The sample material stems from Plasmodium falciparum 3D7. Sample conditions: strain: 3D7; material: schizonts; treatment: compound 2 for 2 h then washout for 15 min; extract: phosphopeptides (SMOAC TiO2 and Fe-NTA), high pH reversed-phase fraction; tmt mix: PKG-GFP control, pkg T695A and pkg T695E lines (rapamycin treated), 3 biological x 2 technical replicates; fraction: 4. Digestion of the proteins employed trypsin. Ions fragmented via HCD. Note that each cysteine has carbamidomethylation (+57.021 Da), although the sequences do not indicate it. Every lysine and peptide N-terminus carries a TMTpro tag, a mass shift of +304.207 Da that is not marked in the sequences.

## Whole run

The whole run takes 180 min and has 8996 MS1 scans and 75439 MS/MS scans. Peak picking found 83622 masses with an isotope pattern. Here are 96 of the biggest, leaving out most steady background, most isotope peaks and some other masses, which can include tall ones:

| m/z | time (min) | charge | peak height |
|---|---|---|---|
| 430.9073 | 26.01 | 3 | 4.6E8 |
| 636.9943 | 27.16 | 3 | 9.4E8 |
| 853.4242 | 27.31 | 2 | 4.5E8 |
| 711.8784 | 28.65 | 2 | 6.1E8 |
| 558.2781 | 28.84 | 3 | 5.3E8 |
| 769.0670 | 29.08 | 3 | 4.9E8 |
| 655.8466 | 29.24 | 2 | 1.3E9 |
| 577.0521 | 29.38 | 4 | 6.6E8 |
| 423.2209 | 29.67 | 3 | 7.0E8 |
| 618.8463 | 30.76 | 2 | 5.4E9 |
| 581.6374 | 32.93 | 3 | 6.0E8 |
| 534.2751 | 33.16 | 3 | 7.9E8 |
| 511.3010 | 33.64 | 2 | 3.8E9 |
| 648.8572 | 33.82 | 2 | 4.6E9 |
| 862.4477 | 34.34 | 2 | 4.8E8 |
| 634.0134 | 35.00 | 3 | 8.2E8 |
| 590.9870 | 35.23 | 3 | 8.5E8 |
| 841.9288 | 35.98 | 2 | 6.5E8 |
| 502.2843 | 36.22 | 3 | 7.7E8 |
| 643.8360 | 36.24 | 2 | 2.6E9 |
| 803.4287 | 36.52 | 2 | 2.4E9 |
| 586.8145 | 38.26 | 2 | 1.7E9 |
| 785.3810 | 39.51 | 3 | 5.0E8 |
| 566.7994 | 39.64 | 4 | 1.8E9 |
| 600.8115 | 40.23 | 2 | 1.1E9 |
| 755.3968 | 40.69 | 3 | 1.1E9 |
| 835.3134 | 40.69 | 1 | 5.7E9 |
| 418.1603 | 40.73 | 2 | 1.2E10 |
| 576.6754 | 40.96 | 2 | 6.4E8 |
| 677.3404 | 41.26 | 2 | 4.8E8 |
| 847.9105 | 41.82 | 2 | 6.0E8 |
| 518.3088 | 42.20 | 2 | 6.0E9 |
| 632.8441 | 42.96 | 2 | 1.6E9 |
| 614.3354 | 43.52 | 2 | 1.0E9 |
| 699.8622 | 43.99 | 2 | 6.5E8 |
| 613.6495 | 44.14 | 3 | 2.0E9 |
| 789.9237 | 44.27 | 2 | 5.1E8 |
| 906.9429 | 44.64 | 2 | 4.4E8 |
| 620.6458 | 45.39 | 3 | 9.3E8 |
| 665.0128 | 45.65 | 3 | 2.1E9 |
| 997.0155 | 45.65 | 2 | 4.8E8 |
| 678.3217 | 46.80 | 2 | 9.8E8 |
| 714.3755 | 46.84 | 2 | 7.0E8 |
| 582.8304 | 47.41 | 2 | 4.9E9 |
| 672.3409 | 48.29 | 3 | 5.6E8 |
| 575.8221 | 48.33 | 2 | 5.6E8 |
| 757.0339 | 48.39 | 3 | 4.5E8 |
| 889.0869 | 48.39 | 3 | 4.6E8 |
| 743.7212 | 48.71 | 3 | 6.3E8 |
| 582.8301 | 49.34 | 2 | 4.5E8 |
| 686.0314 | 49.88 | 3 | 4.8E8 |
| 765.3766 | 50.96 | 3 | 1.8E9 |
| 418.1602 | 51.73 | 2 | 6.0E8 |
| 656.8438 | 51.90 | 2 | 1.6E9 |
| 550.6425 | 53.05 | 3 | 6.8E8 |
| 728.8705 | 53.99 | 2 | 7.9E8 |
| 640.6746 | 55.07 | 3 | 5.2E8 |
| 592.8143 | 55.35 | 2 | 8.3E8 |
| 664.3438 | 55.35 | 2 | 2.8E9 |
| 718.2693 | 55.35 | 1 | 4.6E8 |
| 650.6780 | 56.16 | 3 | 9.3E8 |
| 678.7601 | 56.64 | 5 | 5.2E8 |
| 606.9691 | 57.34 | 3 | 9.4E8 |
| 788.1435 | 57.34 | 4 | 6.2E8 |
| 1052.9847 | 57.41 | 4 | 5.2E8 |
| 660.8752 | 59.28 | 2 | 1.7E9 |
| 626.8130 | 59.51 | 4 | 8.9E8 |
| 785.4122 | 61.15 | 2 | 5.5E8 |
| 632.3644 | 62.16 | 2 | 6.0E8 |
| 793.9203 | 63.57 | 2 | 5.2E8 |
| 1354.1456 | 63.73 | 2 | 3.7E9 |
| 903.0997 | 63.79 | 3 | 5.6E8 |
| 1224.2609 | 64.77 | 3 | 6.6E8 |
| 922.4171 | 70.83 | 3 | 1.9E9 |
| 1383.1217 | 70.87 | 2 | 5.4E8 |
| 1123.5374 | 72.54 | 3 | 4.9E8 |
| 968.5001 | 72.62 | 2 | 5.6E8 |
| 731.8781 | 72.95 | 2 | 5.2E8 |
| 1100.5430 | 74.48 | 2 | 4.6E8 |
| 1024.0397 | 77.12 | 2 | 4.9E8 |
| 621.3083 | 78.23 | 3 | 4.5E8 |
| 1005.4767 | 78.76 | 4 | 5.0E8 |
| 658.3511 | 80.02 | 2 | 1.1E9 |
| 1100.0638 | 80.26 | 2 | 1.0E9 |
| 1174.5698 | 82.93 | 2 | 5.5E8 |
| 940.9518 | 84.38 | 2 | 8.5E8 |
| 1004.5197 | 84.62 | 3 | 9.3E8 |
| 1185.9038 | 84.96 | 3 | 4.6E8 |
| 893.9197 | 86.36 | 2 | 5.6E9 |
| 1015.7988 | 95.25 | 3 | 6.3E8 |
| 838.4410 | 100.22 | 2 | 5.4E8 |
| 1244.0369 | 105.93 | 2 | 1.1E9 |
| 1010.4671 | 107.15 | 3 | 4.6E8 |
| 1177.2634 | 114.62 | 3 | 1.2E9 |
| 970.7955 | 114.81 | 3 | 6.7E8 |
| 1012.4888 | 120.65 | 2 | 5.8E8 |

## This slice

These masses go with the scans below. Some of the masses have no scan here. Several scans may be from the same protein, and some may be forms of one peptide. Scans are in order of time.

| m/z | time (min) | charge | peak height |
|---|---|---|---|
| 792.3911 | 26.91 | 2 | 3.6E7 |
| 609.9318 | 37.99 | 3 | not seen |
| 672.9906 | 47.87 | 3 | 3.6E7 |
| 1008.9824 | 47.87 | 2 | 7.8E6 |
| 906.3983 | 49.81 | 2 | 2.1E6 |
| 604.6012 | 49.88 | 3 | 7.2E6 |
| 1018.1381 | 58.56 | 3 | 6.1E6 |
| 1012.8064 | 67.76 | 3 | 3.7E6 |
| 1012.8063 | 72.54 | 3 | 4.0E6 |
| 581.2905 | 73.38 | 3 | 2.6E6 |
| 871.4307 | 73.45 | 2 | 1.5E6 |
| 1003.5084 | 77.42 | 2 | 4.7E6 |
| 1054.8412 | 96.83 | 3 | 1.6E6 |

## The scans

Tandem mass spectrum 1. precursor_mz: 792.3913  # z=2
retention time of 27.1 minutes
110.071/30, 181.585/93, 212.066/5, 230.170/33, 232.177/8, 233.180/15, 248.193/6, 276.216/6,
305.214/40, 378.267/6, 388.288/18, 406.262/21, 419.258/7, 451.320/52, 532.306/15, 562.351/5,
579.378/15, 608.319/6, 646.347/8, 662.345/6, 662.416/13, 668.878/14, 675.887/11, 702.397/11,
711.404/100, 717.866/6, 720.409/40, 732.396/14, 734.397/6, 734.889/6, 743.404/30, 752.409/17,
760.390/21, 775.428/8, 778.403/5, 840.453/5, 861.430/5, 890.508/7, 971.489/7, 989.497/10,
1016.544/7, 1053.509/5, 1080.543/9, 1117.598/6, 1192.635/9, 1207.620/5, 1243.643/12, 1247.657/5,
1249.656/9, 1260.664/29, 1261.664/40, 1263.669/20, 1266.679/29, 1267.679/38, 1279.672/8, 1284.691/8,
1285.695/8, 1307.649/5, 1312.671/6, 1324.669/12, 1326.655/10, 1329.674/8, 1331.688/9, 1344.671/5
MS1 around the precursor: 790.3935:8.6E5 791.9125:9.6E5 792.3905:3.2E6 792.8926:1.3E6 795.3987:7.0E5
Assignments:
- y1 +K, 451.320
- y2 +Q, 579.378
- y4 +NM[+15.9949], 840.453
- b1 +T, 406.262
- y2-NH3, 562.351
- y3-CH4SO, 662.416
- y7-H3PO4, 1080.543
- b3-H3PO4, 532.306
- b4-H3PO4, 646.347
- b5-H3PO4, 760.390
- a1, 378.267
- parent-H3PO4++, 743.404
- intact tag, 305.214
Possible identities:
- TGS[+79.9663]NNM[+15.9949]QK [0.99]
Source protein: WD repeat-containing protein, putative (PF3D7_1228800, Q8I5D0)

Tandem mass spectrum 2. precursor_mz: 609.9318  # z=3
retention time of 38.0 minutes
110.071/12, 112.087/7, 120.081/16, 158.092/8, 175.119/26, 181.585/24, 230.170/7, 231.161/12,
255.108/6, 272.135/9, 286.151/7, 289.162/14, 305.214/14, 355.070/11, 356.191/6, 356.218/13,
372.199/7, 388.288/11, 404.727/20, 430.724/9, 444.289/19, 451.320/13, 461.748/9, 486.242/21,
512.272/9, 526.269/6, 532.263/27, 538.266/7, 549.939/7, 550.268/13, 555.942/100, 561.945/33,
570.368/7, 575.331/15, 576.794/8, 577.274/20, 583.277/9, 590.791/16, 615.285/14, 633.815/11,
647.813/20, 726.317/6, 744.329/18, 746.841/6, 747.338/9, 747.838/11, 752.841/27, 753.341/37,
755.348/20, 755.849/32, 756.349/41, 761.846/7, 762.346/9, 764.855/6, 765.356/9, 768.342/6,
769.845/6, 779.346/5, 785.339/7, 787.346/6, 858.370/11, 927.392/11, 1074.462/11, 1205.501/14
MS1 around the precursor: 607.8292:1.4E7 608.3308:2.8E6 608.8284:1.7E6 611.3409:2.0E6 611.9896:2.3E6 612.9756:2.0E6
Assignments:
- y1 +R, 175.119
- y2 +N, 289.162
- b1++ +R, 231.161
- y1-NH3, 158.092
- y2-NH3, 272.135
- y3-CH4SO, 372.199
- y4-CH4SO, 486.242
- y5-CH4SO, 615.285
- y6-CH4SO, 744.329
- y7-CH4SO, 858.370
- b2-NH3, 575.331
- b4-H3PO4++, 404.727
- b5-H3PO4++, 461.748
- b6-H3PO4++, 526.269
- b7-H3PO4++, 590.791
- b8-H3PO4++, 647.813
- parent-H3PO4+++, 577.274
- imm(R-NH3), 112.087
- imm(F), 120.081
- intact tag, 305.214
Possible identities:
- RMFS[+79.9663]NEENM[+15.9949]NR [0.99]
Source protein: WD repeat-containing protein, putative (PF3D7_1228800, Q8I5D0)

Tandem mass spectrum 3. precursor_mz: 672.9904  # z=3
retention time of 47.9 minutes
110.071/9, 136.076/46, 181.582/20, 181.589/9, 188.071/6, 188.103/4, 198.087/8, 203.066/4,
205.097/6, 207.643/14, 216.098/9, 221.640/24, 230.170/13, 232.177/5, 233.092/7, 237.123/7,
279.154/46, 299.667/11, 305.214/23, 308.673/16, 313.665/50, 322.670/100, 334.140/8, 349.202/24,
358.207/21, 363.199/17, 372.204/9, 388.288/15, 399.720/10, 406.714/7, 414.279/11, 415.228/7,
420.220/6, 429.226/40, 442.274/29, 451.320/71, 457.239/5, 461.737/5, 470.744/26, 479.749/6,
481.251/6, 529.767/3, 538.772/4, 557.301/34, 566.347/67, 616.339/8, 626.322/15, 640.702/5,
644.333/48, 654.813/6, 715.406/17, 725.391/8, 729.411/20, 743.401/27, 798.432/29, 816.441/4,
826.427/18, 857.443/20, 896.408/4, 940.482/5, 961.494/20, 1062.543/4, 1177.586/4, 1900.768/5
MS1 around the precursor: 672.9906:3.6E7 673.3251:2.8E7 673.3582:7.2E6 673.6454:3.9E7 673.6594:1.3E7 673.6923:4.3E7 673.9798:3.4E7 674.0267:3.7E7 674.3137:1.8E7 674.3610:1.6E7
Assignments:
- y1 +K, 451.320
- y2 +D, 566.347
- y3 +Y, 729.411
- y4 +S[+79.9663], 896.408
- b1 +H, 442.274
- b1++, 221.640
- b2 +D, 557.301
- b2++, 279.154
- b3 +S, 644.333
- b3++, 322.670
- b4 +V, 743.401
- b4++, 372.204
- b5 +N, 857.443
- b5++, 429.226
- b6++ +T, 479.749
- y4-H3PO4, 798.432
- y4-H3PO4++, 399.720
- y5-H3PO4, 961.494
- y5-H3PO4++, 481.251
- y6-H3PO4, 1062.543
- b3-H2O, 626.322
- b3-H2O++, 313.665
- b4-H2O, 725.391
- b4-H2O++, 363.199
- b5-H2O++, 420.220
- b6-H2O, 940.482
- b6-H2O++, 470.744
- a1, 414.279
- a3, 616.339
- a4, 715.406
- int. NT-CO, 188.103
- int. NT-H2O, 198.087
- int. DS, 203.066
- int. NT, 216.098
- imm(H), 110.071
- imm(Y), 136.076
- intact tag, 305.214
Possible identities:
- HDSVNTYS[+79.9663]YDK [0.99]
Source protein: WD repeat-containing protein, putative (PF3D7_1228800, Q8I5D0)

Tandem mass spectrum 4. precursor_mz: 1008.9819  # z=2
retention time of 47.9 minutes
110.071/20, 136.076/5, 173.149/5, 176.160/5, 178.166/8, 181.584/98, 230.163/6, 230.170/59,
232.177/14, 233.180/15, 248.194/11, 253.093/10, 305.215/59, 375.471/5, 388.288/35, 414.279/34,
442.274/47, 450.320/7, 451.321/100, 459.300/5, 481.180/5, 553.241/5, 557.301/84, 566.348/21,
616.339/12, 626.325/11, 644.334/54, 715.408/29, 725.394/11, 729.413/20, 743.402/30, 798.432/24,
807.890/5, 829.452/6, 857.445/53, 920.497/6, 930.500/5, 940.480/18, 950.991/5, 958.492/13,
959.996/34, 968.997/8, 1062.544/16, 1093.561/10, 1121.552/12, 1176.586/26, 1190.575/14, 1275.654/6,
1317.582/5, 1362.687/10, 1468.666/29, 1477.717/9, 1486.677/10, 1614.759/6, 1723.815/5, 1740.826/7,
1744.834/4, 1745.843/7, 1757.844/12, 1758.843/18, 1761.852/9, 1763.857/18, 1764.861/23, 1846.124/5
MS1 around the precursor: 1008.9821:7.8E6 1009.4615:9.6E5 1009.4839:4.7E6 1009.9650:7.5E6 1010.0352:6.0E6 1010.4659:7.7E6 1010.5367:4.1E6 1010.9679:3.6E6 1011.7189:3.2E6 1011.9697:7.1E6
Same neutral mass as scan 3, in a different charge state and at about the same time. The peaks in common include that scan's b1, b2, b3, b4, b5, y1, y2 and y3.
Assignments:
- y1 +K, 451.321
- y2 +D, 566.348
- y3 +Y, 729.413
- b1 +H, 442.274
- b2 +D, 557.301
- b3 +S, 644.334
- b4 +V, 743.402
- b5 +N, 857.445
- b6 +T, 958.492
- b7 +Y, 1121.552
- y4-H3PO4, 798.432
- y6-H3PO4, 1062.544
- y7-H3PO4, 1176.586
- y8-H3PO4, 1275.654
- y9-H3PO4, 1362.687
- y10-H3PO4, 1477.717
- b3-H2O, 626.325
- b4-H2O, 725.394
- b6-H2O, 940.480
- b8-H3PO4, 1190.575
- b10-H3PO4, 1468.666
- a1, 414.279
- a3, 616.339
- a4, 715.408
- a5, 829.452
- a6, 930.500
- a7, 1093.561
- parent-H3PO4++, 959.996
- imm(H), 110.071
- imm(Y), 136.076
- intact tag, 305.215
Possible identities:
- HDSVNTYS[+79.9663]YDK [0.99]
Source protein: WD repeat-containing protein, putative (PF3D7_1228800, Q8I5D0)

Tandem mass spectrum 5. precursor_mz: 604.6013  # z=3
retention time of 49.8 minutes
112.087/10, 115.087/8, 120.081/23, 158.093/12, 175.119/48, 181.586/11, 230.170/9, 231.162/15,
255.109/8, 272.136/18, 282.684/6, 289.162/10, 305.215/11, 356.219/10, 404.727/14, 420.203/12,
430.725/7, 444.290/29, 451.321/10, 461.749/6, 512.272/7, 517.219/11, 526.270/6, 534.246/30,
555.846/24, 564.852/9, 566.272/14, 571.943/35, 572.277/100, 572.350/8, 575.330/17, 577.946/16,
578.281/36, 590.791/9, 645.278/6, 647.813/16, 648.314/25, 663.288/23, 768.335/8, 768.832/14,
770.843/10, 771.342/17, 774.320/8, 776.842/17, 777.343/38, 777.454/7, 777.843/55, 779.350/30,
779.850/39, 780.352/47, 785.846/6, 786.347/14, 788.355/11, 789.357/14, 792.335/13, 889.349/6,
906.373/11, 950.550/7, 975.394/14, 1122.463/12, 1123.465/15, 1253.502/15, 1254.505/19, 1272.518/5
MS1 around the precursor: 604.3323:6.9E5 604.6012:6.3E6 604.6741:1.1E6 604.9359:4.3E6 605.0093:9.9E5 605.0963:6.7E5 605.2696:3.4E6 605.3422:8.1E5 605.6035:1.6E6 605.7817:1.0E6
Against scan 2, the neutral mass is about 15.99 Da lighter. The peaks in common include that scan's b1++, y1 and y2.
Assignments:
- y1 +R, 175.119
- y2 +N, 289.162
- y3 +M, 420.203
- y4 +N, 534.246
- y5 +E, 663.288
- y6 +E, 792.335
- y7 +N, 906.373
- b1++ +R, 231.162
- y1-NH3, 158.093
- y2-NH3, 272.136
- y4-NH3, 517.219
- y5-H2O, 645.278
- y6-H2O, 774.320
- y7-NH3, 889.349
- y8-H3PO4, 975.394
- y9-H3PO4, 1122.463
- y10-H3PO4, 1253.502
- b2-NH3, 575.330
- b4-H3PO4++, 404.727
- b5-H3PO4++, 461.749
- b6-H3PO4++, 526.270
- b7-H3PO4++, 590.791
- b8-H3PO4++, 647.813
- parent-H3PO4+++, 571.943
- imm(R-NH3), 112.087
- imm(F), 120.081
- intact tag, 305.215
- b8-H3PO4++ isotope, 648.314
- y9-H3PO4 isotope, 1123.465
- y10-H3PO4 isotope, 1254.505
Possible identities:
- RMFS[+79.9663]NEENMNR [0.99]
Source protein: WD repeat-containing protein, putative (PF3D7_1228800, Q8I5D0)

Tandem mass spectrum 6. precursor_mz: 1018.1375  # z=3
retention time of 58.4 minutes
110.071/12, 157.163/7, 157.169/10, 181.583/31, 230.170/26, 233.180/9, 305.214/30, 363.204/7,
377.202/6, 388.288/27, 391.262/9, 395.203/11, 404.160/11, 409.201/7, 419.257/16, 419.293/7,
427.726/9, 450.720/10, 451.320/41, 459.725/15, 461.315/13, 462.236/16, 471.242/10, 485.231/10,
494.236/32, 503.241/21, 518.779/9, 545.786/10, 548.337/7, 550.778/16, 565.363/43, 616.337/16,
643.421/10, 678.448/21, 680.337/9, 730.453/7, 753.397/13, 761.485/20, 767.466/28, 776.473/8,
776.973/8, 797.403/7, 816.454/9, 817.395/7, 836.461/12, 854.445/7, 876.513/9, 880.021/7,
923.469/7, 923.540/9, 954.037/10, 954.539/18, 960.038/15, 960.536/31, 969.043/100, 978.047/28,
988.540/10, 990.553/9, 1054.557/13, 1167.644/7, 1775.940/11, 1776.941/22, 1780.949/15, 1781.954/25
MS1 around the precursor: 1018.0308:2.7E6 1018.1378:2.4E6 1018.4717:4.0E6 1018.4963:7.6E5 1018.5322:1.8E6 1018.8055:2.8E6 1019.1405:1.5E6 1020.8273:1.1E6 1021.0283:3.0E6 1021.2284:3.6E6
Assignments:
- y1 +K, 451.320
- y2 +N, 565.363
- y3 +L, 678.448
- y6 +NDM[+15.9949], 1054.557
- b1 +N, 419.257
- b3 +M[+15.9949]N, 680.337
- b4 +H, 817.395
- b4++, 409.201
- b5++ +T, 459.725
- y2-NH3, 548.337
- y4-CH4SO, 761.485
- y5-CH4SO, 876.513
- y6-CH4SO, 990.553
- y6-H2O++, 518.779
- b3-CH4SO, 616.337
- b4-CH4SO, 753.397
- b5-CH4SO, 854.445
- b5-H2O++, 450.720
- b6-H3PO4++, 494.236
- b7-H3PO4++, 550.778
- a1, 391.262
- imm(H), 110.071
- intact tag, 305.214
Possible identities:
- NM[+15.9949]NHTS[+79.9663]ILQSNDENNDM[+15.9949]LNK [0.60]
- NM[+15.9949]NHT[+79.9663]SILQSNDENNDM[+15.9949]LNK [0.35]
Source protein: WD repeat-containing protein, putative (PF3D7_1228800, Q8I5D0)

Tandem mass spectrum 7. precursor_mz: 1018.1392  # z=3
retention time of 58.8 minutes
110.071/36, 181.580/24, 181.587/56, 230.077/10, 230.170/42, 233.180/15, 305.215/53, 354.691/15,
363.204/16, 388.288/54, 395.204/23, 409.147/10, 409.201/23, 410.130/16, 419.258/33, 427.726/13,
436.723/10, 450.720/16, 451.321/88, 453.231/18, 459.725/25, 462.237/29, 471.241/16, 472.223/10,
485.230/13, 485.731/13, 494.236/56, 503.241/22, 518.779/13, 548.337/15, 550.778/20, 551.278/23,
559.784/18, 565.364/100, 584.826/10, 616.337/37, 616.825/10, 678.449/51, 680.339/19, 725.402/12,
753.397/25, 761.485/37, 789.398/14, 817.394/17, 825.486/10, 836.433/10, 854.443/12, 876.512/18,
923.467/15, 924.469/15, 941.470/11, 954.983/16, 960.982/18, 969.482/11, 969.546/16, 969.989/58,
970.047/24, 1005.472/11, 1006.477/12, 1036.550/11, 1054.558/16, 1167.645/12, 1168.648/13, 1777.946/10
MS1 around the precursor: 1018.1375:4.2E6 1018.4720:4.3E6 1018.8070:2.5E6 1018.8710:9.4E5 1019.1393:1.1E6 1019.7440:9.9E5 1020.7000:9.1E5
Assignments:
- y1 +K, 451.321
- y2 +N, 565.364
- y3 +L, 678.449
- y4 +M[+15.9949], 825.486
- y6 +ND, 1054.558
- b1 +N, 419.258
- b3 +M[+15.9949]N, 680.339
- b4 +H, 817.394
- b4++, 409.201
- b5++ +T, 459.725
- b6 +S, 1005.472
- b6++, 503.241
- b7++ +I, 559.784
- y2-NH3, 548.337
- y4-CH4SO, 761.485
- y5-CH4SO, 876.512
- y6-H2O, 1036.550
- y6-H2O++, 518.779
- b3-CH4SO, 616.337
- b4-CH4SO, 753.397
- b5-CH4SO, 854.443
- b5-H2O++, 450.720
- b6-H2O++, 494.236
- b7-H2O++, 550.778
- b8-CH4SO, 1167.645
- a4, 789.398
- int. ND, 230.077
- int. LQS[+79.9663], 409.147
- imm(H), 110.071
- intact tag, 305.215
- b7-H2O++ isotope, 551.278
- b6 isotope, 1006.477
- b8-CH4SO isotope, 1168.648
Possible identities:
- NM[+15.9949]NHTSILQS[+79.9663]NDENNDM[+15.9949]LNK [0.50]
- NM[+15.9949]NHTS[+79.9663]ILQSNDENNDM[+15.9949]LNK [0.30]
- NM[+15.9949]NHT[+79.9663]SILQSNDENNDM[+15.9949]LNK [0.15]
Source protein: WD repeat-containing protein, putative (PF3D7_1228800, Q8I5D0)

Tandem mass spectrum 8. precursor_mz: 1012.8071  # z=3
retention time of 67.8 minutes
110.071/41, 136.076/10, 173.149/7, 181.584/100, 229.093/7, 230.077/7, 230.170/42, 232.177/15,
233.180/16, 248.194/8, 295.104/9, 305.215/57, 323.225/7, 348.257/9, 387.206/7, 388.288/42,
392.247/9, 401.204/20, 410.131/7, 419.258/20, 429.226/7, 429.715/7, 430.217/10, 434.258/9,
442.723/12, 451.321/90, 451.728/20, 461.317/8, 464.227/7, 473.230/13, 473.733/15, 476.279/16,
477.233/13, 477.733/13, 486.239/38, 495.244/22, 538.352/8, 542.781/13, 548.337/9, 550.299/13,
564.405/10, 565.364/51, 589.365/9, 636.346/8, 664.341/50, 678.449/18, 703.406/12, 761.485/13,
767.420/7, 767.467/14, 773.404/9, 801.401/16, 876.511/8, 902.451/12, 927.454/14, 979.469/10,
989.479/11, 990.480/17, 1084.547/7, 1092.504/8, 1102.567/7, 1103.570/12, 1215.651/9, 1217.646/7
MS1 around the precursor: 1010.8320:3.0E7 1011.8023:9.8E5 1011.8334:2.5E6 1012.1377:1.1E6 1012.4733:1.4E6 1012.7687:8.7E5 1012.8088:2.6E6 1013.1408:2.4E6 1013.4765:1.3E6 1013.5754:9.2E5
Assignments:
- y1 +K, 451.321
- y2 +N, 565.364
- y3 +L, 678.449
- b1 +N, 419.258
- b2 +M, 550.299
- b3 +N, 664.341
- b4 +H, 801.401
- b4++, 401.204
- b5 +T, 902.451
- b5++, 451.728
- b6 +S, 989.479
- b6++, 495.244
- b7 +I, 1102.567
- b8 +L, 1215.651
- y2-NH3, 548.337
- y4-CH4SO, 761.485
- y5-CH4SO, 876.511
- b5-H2O++, 442.723
- b6-H2O++, 486.239
- b7-H2O, 1084.547
- b7-H2O++, 542.781
- a3, 636.346
- a4, 773.404
- int. NN, 229.093
- int. ND, 230.077
- imm(H), 110.071
- intact tag, 305.215
Possible identities:
- NMNHTSILQS[+79.9663]NDENNDM[+15.9949]LNK [0.95]
Source protein: WD repeat-containing protein, putative (PF3D7_1228800, Q8I5D0)

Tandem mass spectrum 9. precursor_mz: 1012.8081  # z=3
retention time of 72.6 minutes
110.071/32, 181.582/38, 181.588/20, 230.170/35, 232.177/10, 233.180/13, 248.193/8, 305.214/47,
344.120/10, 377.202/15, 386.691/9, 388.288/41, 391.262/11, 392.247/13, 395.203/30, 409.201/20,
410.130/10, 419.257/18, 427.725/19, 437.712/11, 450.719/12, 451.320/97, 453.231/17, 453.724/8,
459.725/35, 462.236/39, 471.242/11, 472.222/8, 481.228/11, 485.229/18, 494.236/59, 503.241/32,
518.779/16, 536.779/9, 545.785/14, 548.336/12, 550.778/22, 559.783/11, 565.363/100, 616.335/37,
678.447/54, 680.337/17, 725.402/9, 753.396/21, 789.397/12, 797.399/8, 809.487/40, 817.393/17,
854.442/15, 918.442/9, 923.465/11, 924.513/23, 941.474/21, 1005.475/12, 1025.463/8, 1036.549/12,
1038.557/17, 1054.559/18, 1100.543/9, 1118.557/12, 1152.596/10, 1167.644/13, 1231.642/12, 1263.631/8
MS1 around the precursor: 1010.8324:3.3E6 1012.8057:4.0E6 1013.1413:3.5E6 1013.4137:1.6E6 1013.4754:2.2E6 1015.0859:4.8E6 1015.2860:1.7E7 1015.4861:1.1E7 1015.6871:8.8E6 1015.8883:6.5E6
The same precursor as scan 8, but 5 min later. A modification may sit on another residue here, which would move the fragments between the two sites. Recurring here: that scan's b1, y1, y2 and y3.
Assignments:
- y1 +K, 451.320
- y2 +N, 565.363
- y3 +L, 678.447
- y4 +M, 809.487
- y5 +D, 924.513
- y6 +N, 1038.557
- y7 +N, 1152.596
- b1 +N, 419.257
- b3 +M[+15.9949]N, 680.337
- b4 +H, 817.393
- b4++, 409.201
- b5 +T, 918.442
- b5++, 459.725
- b6 +S, 1005.475
- b6++, 503.241
- b7 +I, 1118.557
- b7++, 559.783
- b8 +L, 1231.642
- y2-NH3, 548.336
- y8-H2O, 1263.631
- b3-CH4SO, 616.335
- b4-CH4SO, 753.396
- b5-CH4SO, 854.442
- b5-H2O++, 450.719
- b6-CH4SO, 941.474
- b6-H2O++, 494.236
- b7-CH4SO, 1054.559
- b7-H2O, 1100.543
- b7-H2O++, 550.778
- b8-CH4SO, 1167.644
- a1, 391.262
- a4, 789.397
- int. NND, 344.120
- imm(H), 110.071
- intact tag, 305.214
Possible identities:
- NM[+15.9949]NHTSILQS[+79.9663]NDENNDMLNK [0.99]
Source protein: WD repeat-containing protein, putative (PF3D7_1228800, Q8I5D0)

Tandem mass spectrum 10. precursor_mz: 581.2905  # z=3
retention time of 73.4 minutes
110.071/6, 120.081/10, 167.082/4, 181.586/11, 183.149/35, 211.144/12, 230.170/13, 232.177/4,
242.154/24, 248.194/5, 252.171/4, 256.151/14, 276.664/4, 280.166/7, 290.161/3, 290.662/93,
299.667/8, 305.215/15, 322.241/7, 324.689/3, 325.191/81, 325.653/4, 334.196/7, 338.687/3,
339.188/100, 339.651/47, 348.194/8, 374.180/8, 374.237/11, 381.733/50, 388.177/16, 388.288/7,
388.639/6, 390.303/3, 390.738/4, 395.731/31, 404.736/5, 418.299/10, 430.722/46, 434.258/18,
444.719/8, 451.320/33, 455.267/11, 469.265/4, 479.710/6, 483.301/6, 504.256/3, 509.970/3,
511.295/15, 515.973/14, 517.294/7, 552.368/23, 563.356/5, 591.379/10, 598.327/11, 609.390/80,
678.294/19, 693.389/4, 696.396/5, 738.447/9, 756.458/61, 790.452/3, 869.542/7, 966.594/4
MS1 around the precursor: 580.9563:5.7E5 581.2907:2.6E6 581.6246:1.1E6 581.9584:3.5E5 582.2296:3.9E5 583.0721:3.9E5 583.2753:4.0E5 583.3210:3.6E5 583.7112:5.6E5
Assignments:
- y1 +K, 451.320
- y2 +T, 552.368
- y3 +G, 609.390
- y4 +F, 756.458
- y5 +L, 869.542
- y6 +P, 966.594
- b3++ +S[+79.9663]HS[+79.9663], 388.639
- y3-H2O, 591.379
- y4-H2O, 738.447
- b2-H3PO4, 511.295
- b2-H3PO4++, 256.151
- b3-H3PO4, 678.294
- b3-H3PO4++, 339.651
- b4-H3PO4++, 388.177
- b5-H3PO4++, 444.719
- imm(H), 110.071
- imm(F), 120.081
- intact tag, 305.215
Possible identities:
- S[+79.9663]HS[+79.9663]PLFGTK [0.99]
Source protein: WD repeat-containing protein, putative (PF3D7_1228800, Q8I5D0)

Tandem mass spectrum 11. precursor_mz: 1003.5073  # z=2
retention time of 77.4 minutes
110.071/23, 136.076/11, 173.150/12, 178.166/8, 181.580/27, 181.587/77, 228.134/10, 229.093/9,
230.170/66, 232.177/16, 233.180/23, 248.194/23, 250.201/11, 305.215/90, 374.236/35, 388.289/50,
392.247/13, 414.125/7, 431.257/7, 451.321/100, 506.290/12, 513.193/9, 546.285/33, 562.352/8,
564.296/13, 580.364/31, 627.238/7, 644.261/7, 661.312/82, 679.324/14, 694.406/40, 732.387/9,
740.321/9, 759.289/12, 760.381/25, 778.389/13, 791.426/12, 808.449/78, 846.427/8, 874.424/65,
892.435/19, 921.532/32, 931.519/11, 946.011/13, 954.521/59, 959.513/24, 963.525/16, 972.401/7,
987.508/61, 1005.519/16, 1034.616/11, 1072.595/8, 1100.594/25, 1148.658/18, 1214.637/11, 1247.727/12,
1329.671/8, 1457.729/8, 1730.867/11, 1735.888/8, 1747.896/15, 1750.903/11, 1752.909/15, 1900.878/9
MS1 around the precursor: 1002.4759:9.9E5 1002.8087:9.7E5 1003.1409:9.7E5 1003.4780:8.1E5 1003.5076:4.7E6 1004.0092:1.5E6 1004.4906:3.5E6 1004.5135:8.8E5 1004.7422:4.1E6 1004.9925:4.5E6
Assignments:
- y1 +K, 451.321
- y2 +E, 580.364
- y3 +N, 694.406
- y4 +N, 808.449
- y5 +I, 921.532
- y6 +L, 1034.616
- y7 +N, 1148.658
- y8 +V, 1247.727
- b3 +S[+79.9663]GD, 644.261
- b4 +D, 759.289
- b6 +VN, 972.401
- y2-H2O, 562.352
- y4-NH3, 791.426
- b2-H3PO4, 431.257
- b3-H3PO4, 546.285
- b4-H3PO4, 661.312
- b5-H3PO4, 760.381
- b6-H3PO4, 874.424
- b7-H3PO4, 987.508
- b8-H3PO4, 1100.594
- b9-H3PO4, 1214.637
- b11-H3PO4, 1457.729
- parent-H3PO4++, 954.521
- int. NL, 228.134
- int. NN, 229.093
- intact tag, 305.215
Possible identities:
- S[+79.9663]GDDVNLINNEK [0.99]
Source protein: WD repeat-containing protein, putative (PF3D7_1228800, Q8I5D0)

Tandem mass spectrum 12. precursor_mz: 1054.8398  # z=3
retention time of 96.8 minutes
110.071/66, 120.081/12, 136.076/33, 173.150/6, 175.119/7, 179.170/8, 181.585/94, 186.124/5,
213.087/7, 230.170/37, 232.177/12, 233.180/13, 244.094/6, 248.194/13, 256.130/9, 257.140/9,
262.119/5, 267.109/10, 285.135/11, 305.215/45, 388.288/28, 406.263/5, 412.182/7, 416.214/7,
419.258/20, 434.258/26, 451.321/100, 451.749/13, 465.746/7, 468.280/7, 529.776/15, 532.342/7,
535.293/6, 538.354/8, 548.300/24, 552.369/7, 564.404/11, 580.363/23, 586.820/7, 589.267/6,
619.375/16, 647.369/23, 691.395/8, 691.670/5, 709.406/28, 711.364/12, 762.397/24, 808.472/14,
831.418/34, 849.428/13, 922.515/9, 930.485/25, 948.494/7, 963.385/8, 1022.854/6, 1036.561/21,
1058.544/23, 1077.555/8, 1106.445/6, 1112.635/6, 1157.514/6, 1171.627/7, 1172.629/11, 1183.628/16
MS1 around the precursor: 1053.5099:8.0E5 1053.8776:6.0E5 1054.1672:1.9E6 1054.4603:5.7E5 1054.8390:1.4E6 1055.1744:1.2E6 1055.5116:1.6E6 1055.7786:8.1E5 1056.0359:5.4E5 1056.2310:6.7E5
Assignments:
- y1 +K, 451.321
- y2 +E, 580.363
- y3 +E, 709.406
- y4 +V, 808.472
- y5 +N, 922.515
- y6 +N, 1036.561
- y7 +F, 1183.628
- b1 +E, 434.258
- b2 +N, 548.300
- b3 +V, 647.369
- b4 +D, 762.397
- y3-H2O, 691.395
- b5-H3PO4, 831.418
- b6-H3PO4, 930.485
- b7-H3PO4, 1058.544
- b8-H3PO4, 1171.627
- a1, 406.263
- a3, 619.375
- int. HF-CO, 257.140
- int. FN, 262.119
- int. EH, 267.109
- int. HF, 285.135
- imm(H), 110.071
- imm(F), 120.081
- intact tag, 305.215
Possible identities:
- ENVDS[+79.9663]VQIIDDTEHFNNVEEK [0.90]
- ENVDSVQIIDDT[+79.9663]EHFNNVEEK [0.10]
Source protein: WD repeat-containing protein, putative (PF3D7_1228800, Q8I5D0)

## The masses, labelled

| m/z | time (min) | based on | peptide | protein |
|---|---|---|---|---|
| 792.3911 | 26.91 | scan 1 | TGS[+79.9663]NNM[+15.9949]QK | WD repeat-containing protein, putative (Q8I5D0) |
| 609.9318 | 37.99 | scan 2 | RMFS[+79.9663]NEENM[+15.9949]NR | WD repeat-containing protein, putative (Q8I5D0) |
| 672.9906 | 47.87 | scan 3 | HDSVNTYS[+79.9663]YDK | WD repeat-containing protein, putative (Q8I5D0) |
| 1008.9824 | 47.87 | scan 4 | HDSVNTYS[+79.9663]YDK | WD repeat-containing protein, putative (Q8I5D0) |
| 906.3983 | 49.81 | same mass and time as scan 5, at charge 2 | RMFS[+79.9663]NEENMNR | WD repeat-containing protein, putative (Q8I5D0) |
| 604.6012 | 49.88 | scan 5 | RMFS[+79.9663]NEENMNR | WD repeat-containing protein, putative (Q8I5D0) |
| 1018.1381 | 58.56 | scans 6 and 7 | NM[+15.9949]NHTS[+79.9663]ILQSNDENNDM[+15.9949]LNK (site uncertain) | WD repeat-containing protein, putative (Q8I5D0) |
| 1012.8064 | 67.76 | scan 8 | NMNHTSILQS[+79.9663]NDENNDM[+15.9949]LNK | WD repeat-containing protein, putative (Q8I5D0) |
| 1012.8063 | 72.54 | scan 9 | NM[+15.9949]NHTSILQS[+79.9663]NDENNDMLNK | WD repeat-containing protein, putative (Q8I5D0) |
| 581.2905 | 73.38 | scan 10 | S[+79.9663]HS[+79.9663]PLFGTK | WD repeat-containing protein, putative (Q8I5D0) |
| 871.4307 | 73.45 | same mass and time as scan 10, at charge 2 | S[+79.9663]HS[+79.9663]PLFGTK | WD repeat-containing protein, putative (Q8I5D0) |
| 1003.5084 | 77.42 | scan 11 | S[+79.9663]GDDVNLINNEK | WD repeat-containing protein, putative (Q8I5D0) |
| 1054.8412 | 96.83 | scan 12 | ENVDS[+79.9663]VQIIDDTEHFNNVEEK (site uncertain) | WD repeat-containing protein, putative (Q8I5D0) |

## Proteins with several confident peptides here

- Scans 1, 2, 3, 4, 5, 6, 7, 8, 9, 10, 11 and 12: 7 peptides of WD repeat-containing protein, putative (PF3D7_1228800, Q8I5D0). These scans cover residues 1602-1609, 1657-1676, 1774-1784, 1798-1808, 2381-2389, 2420-2431 and 2757-2777 of its 3209 residues.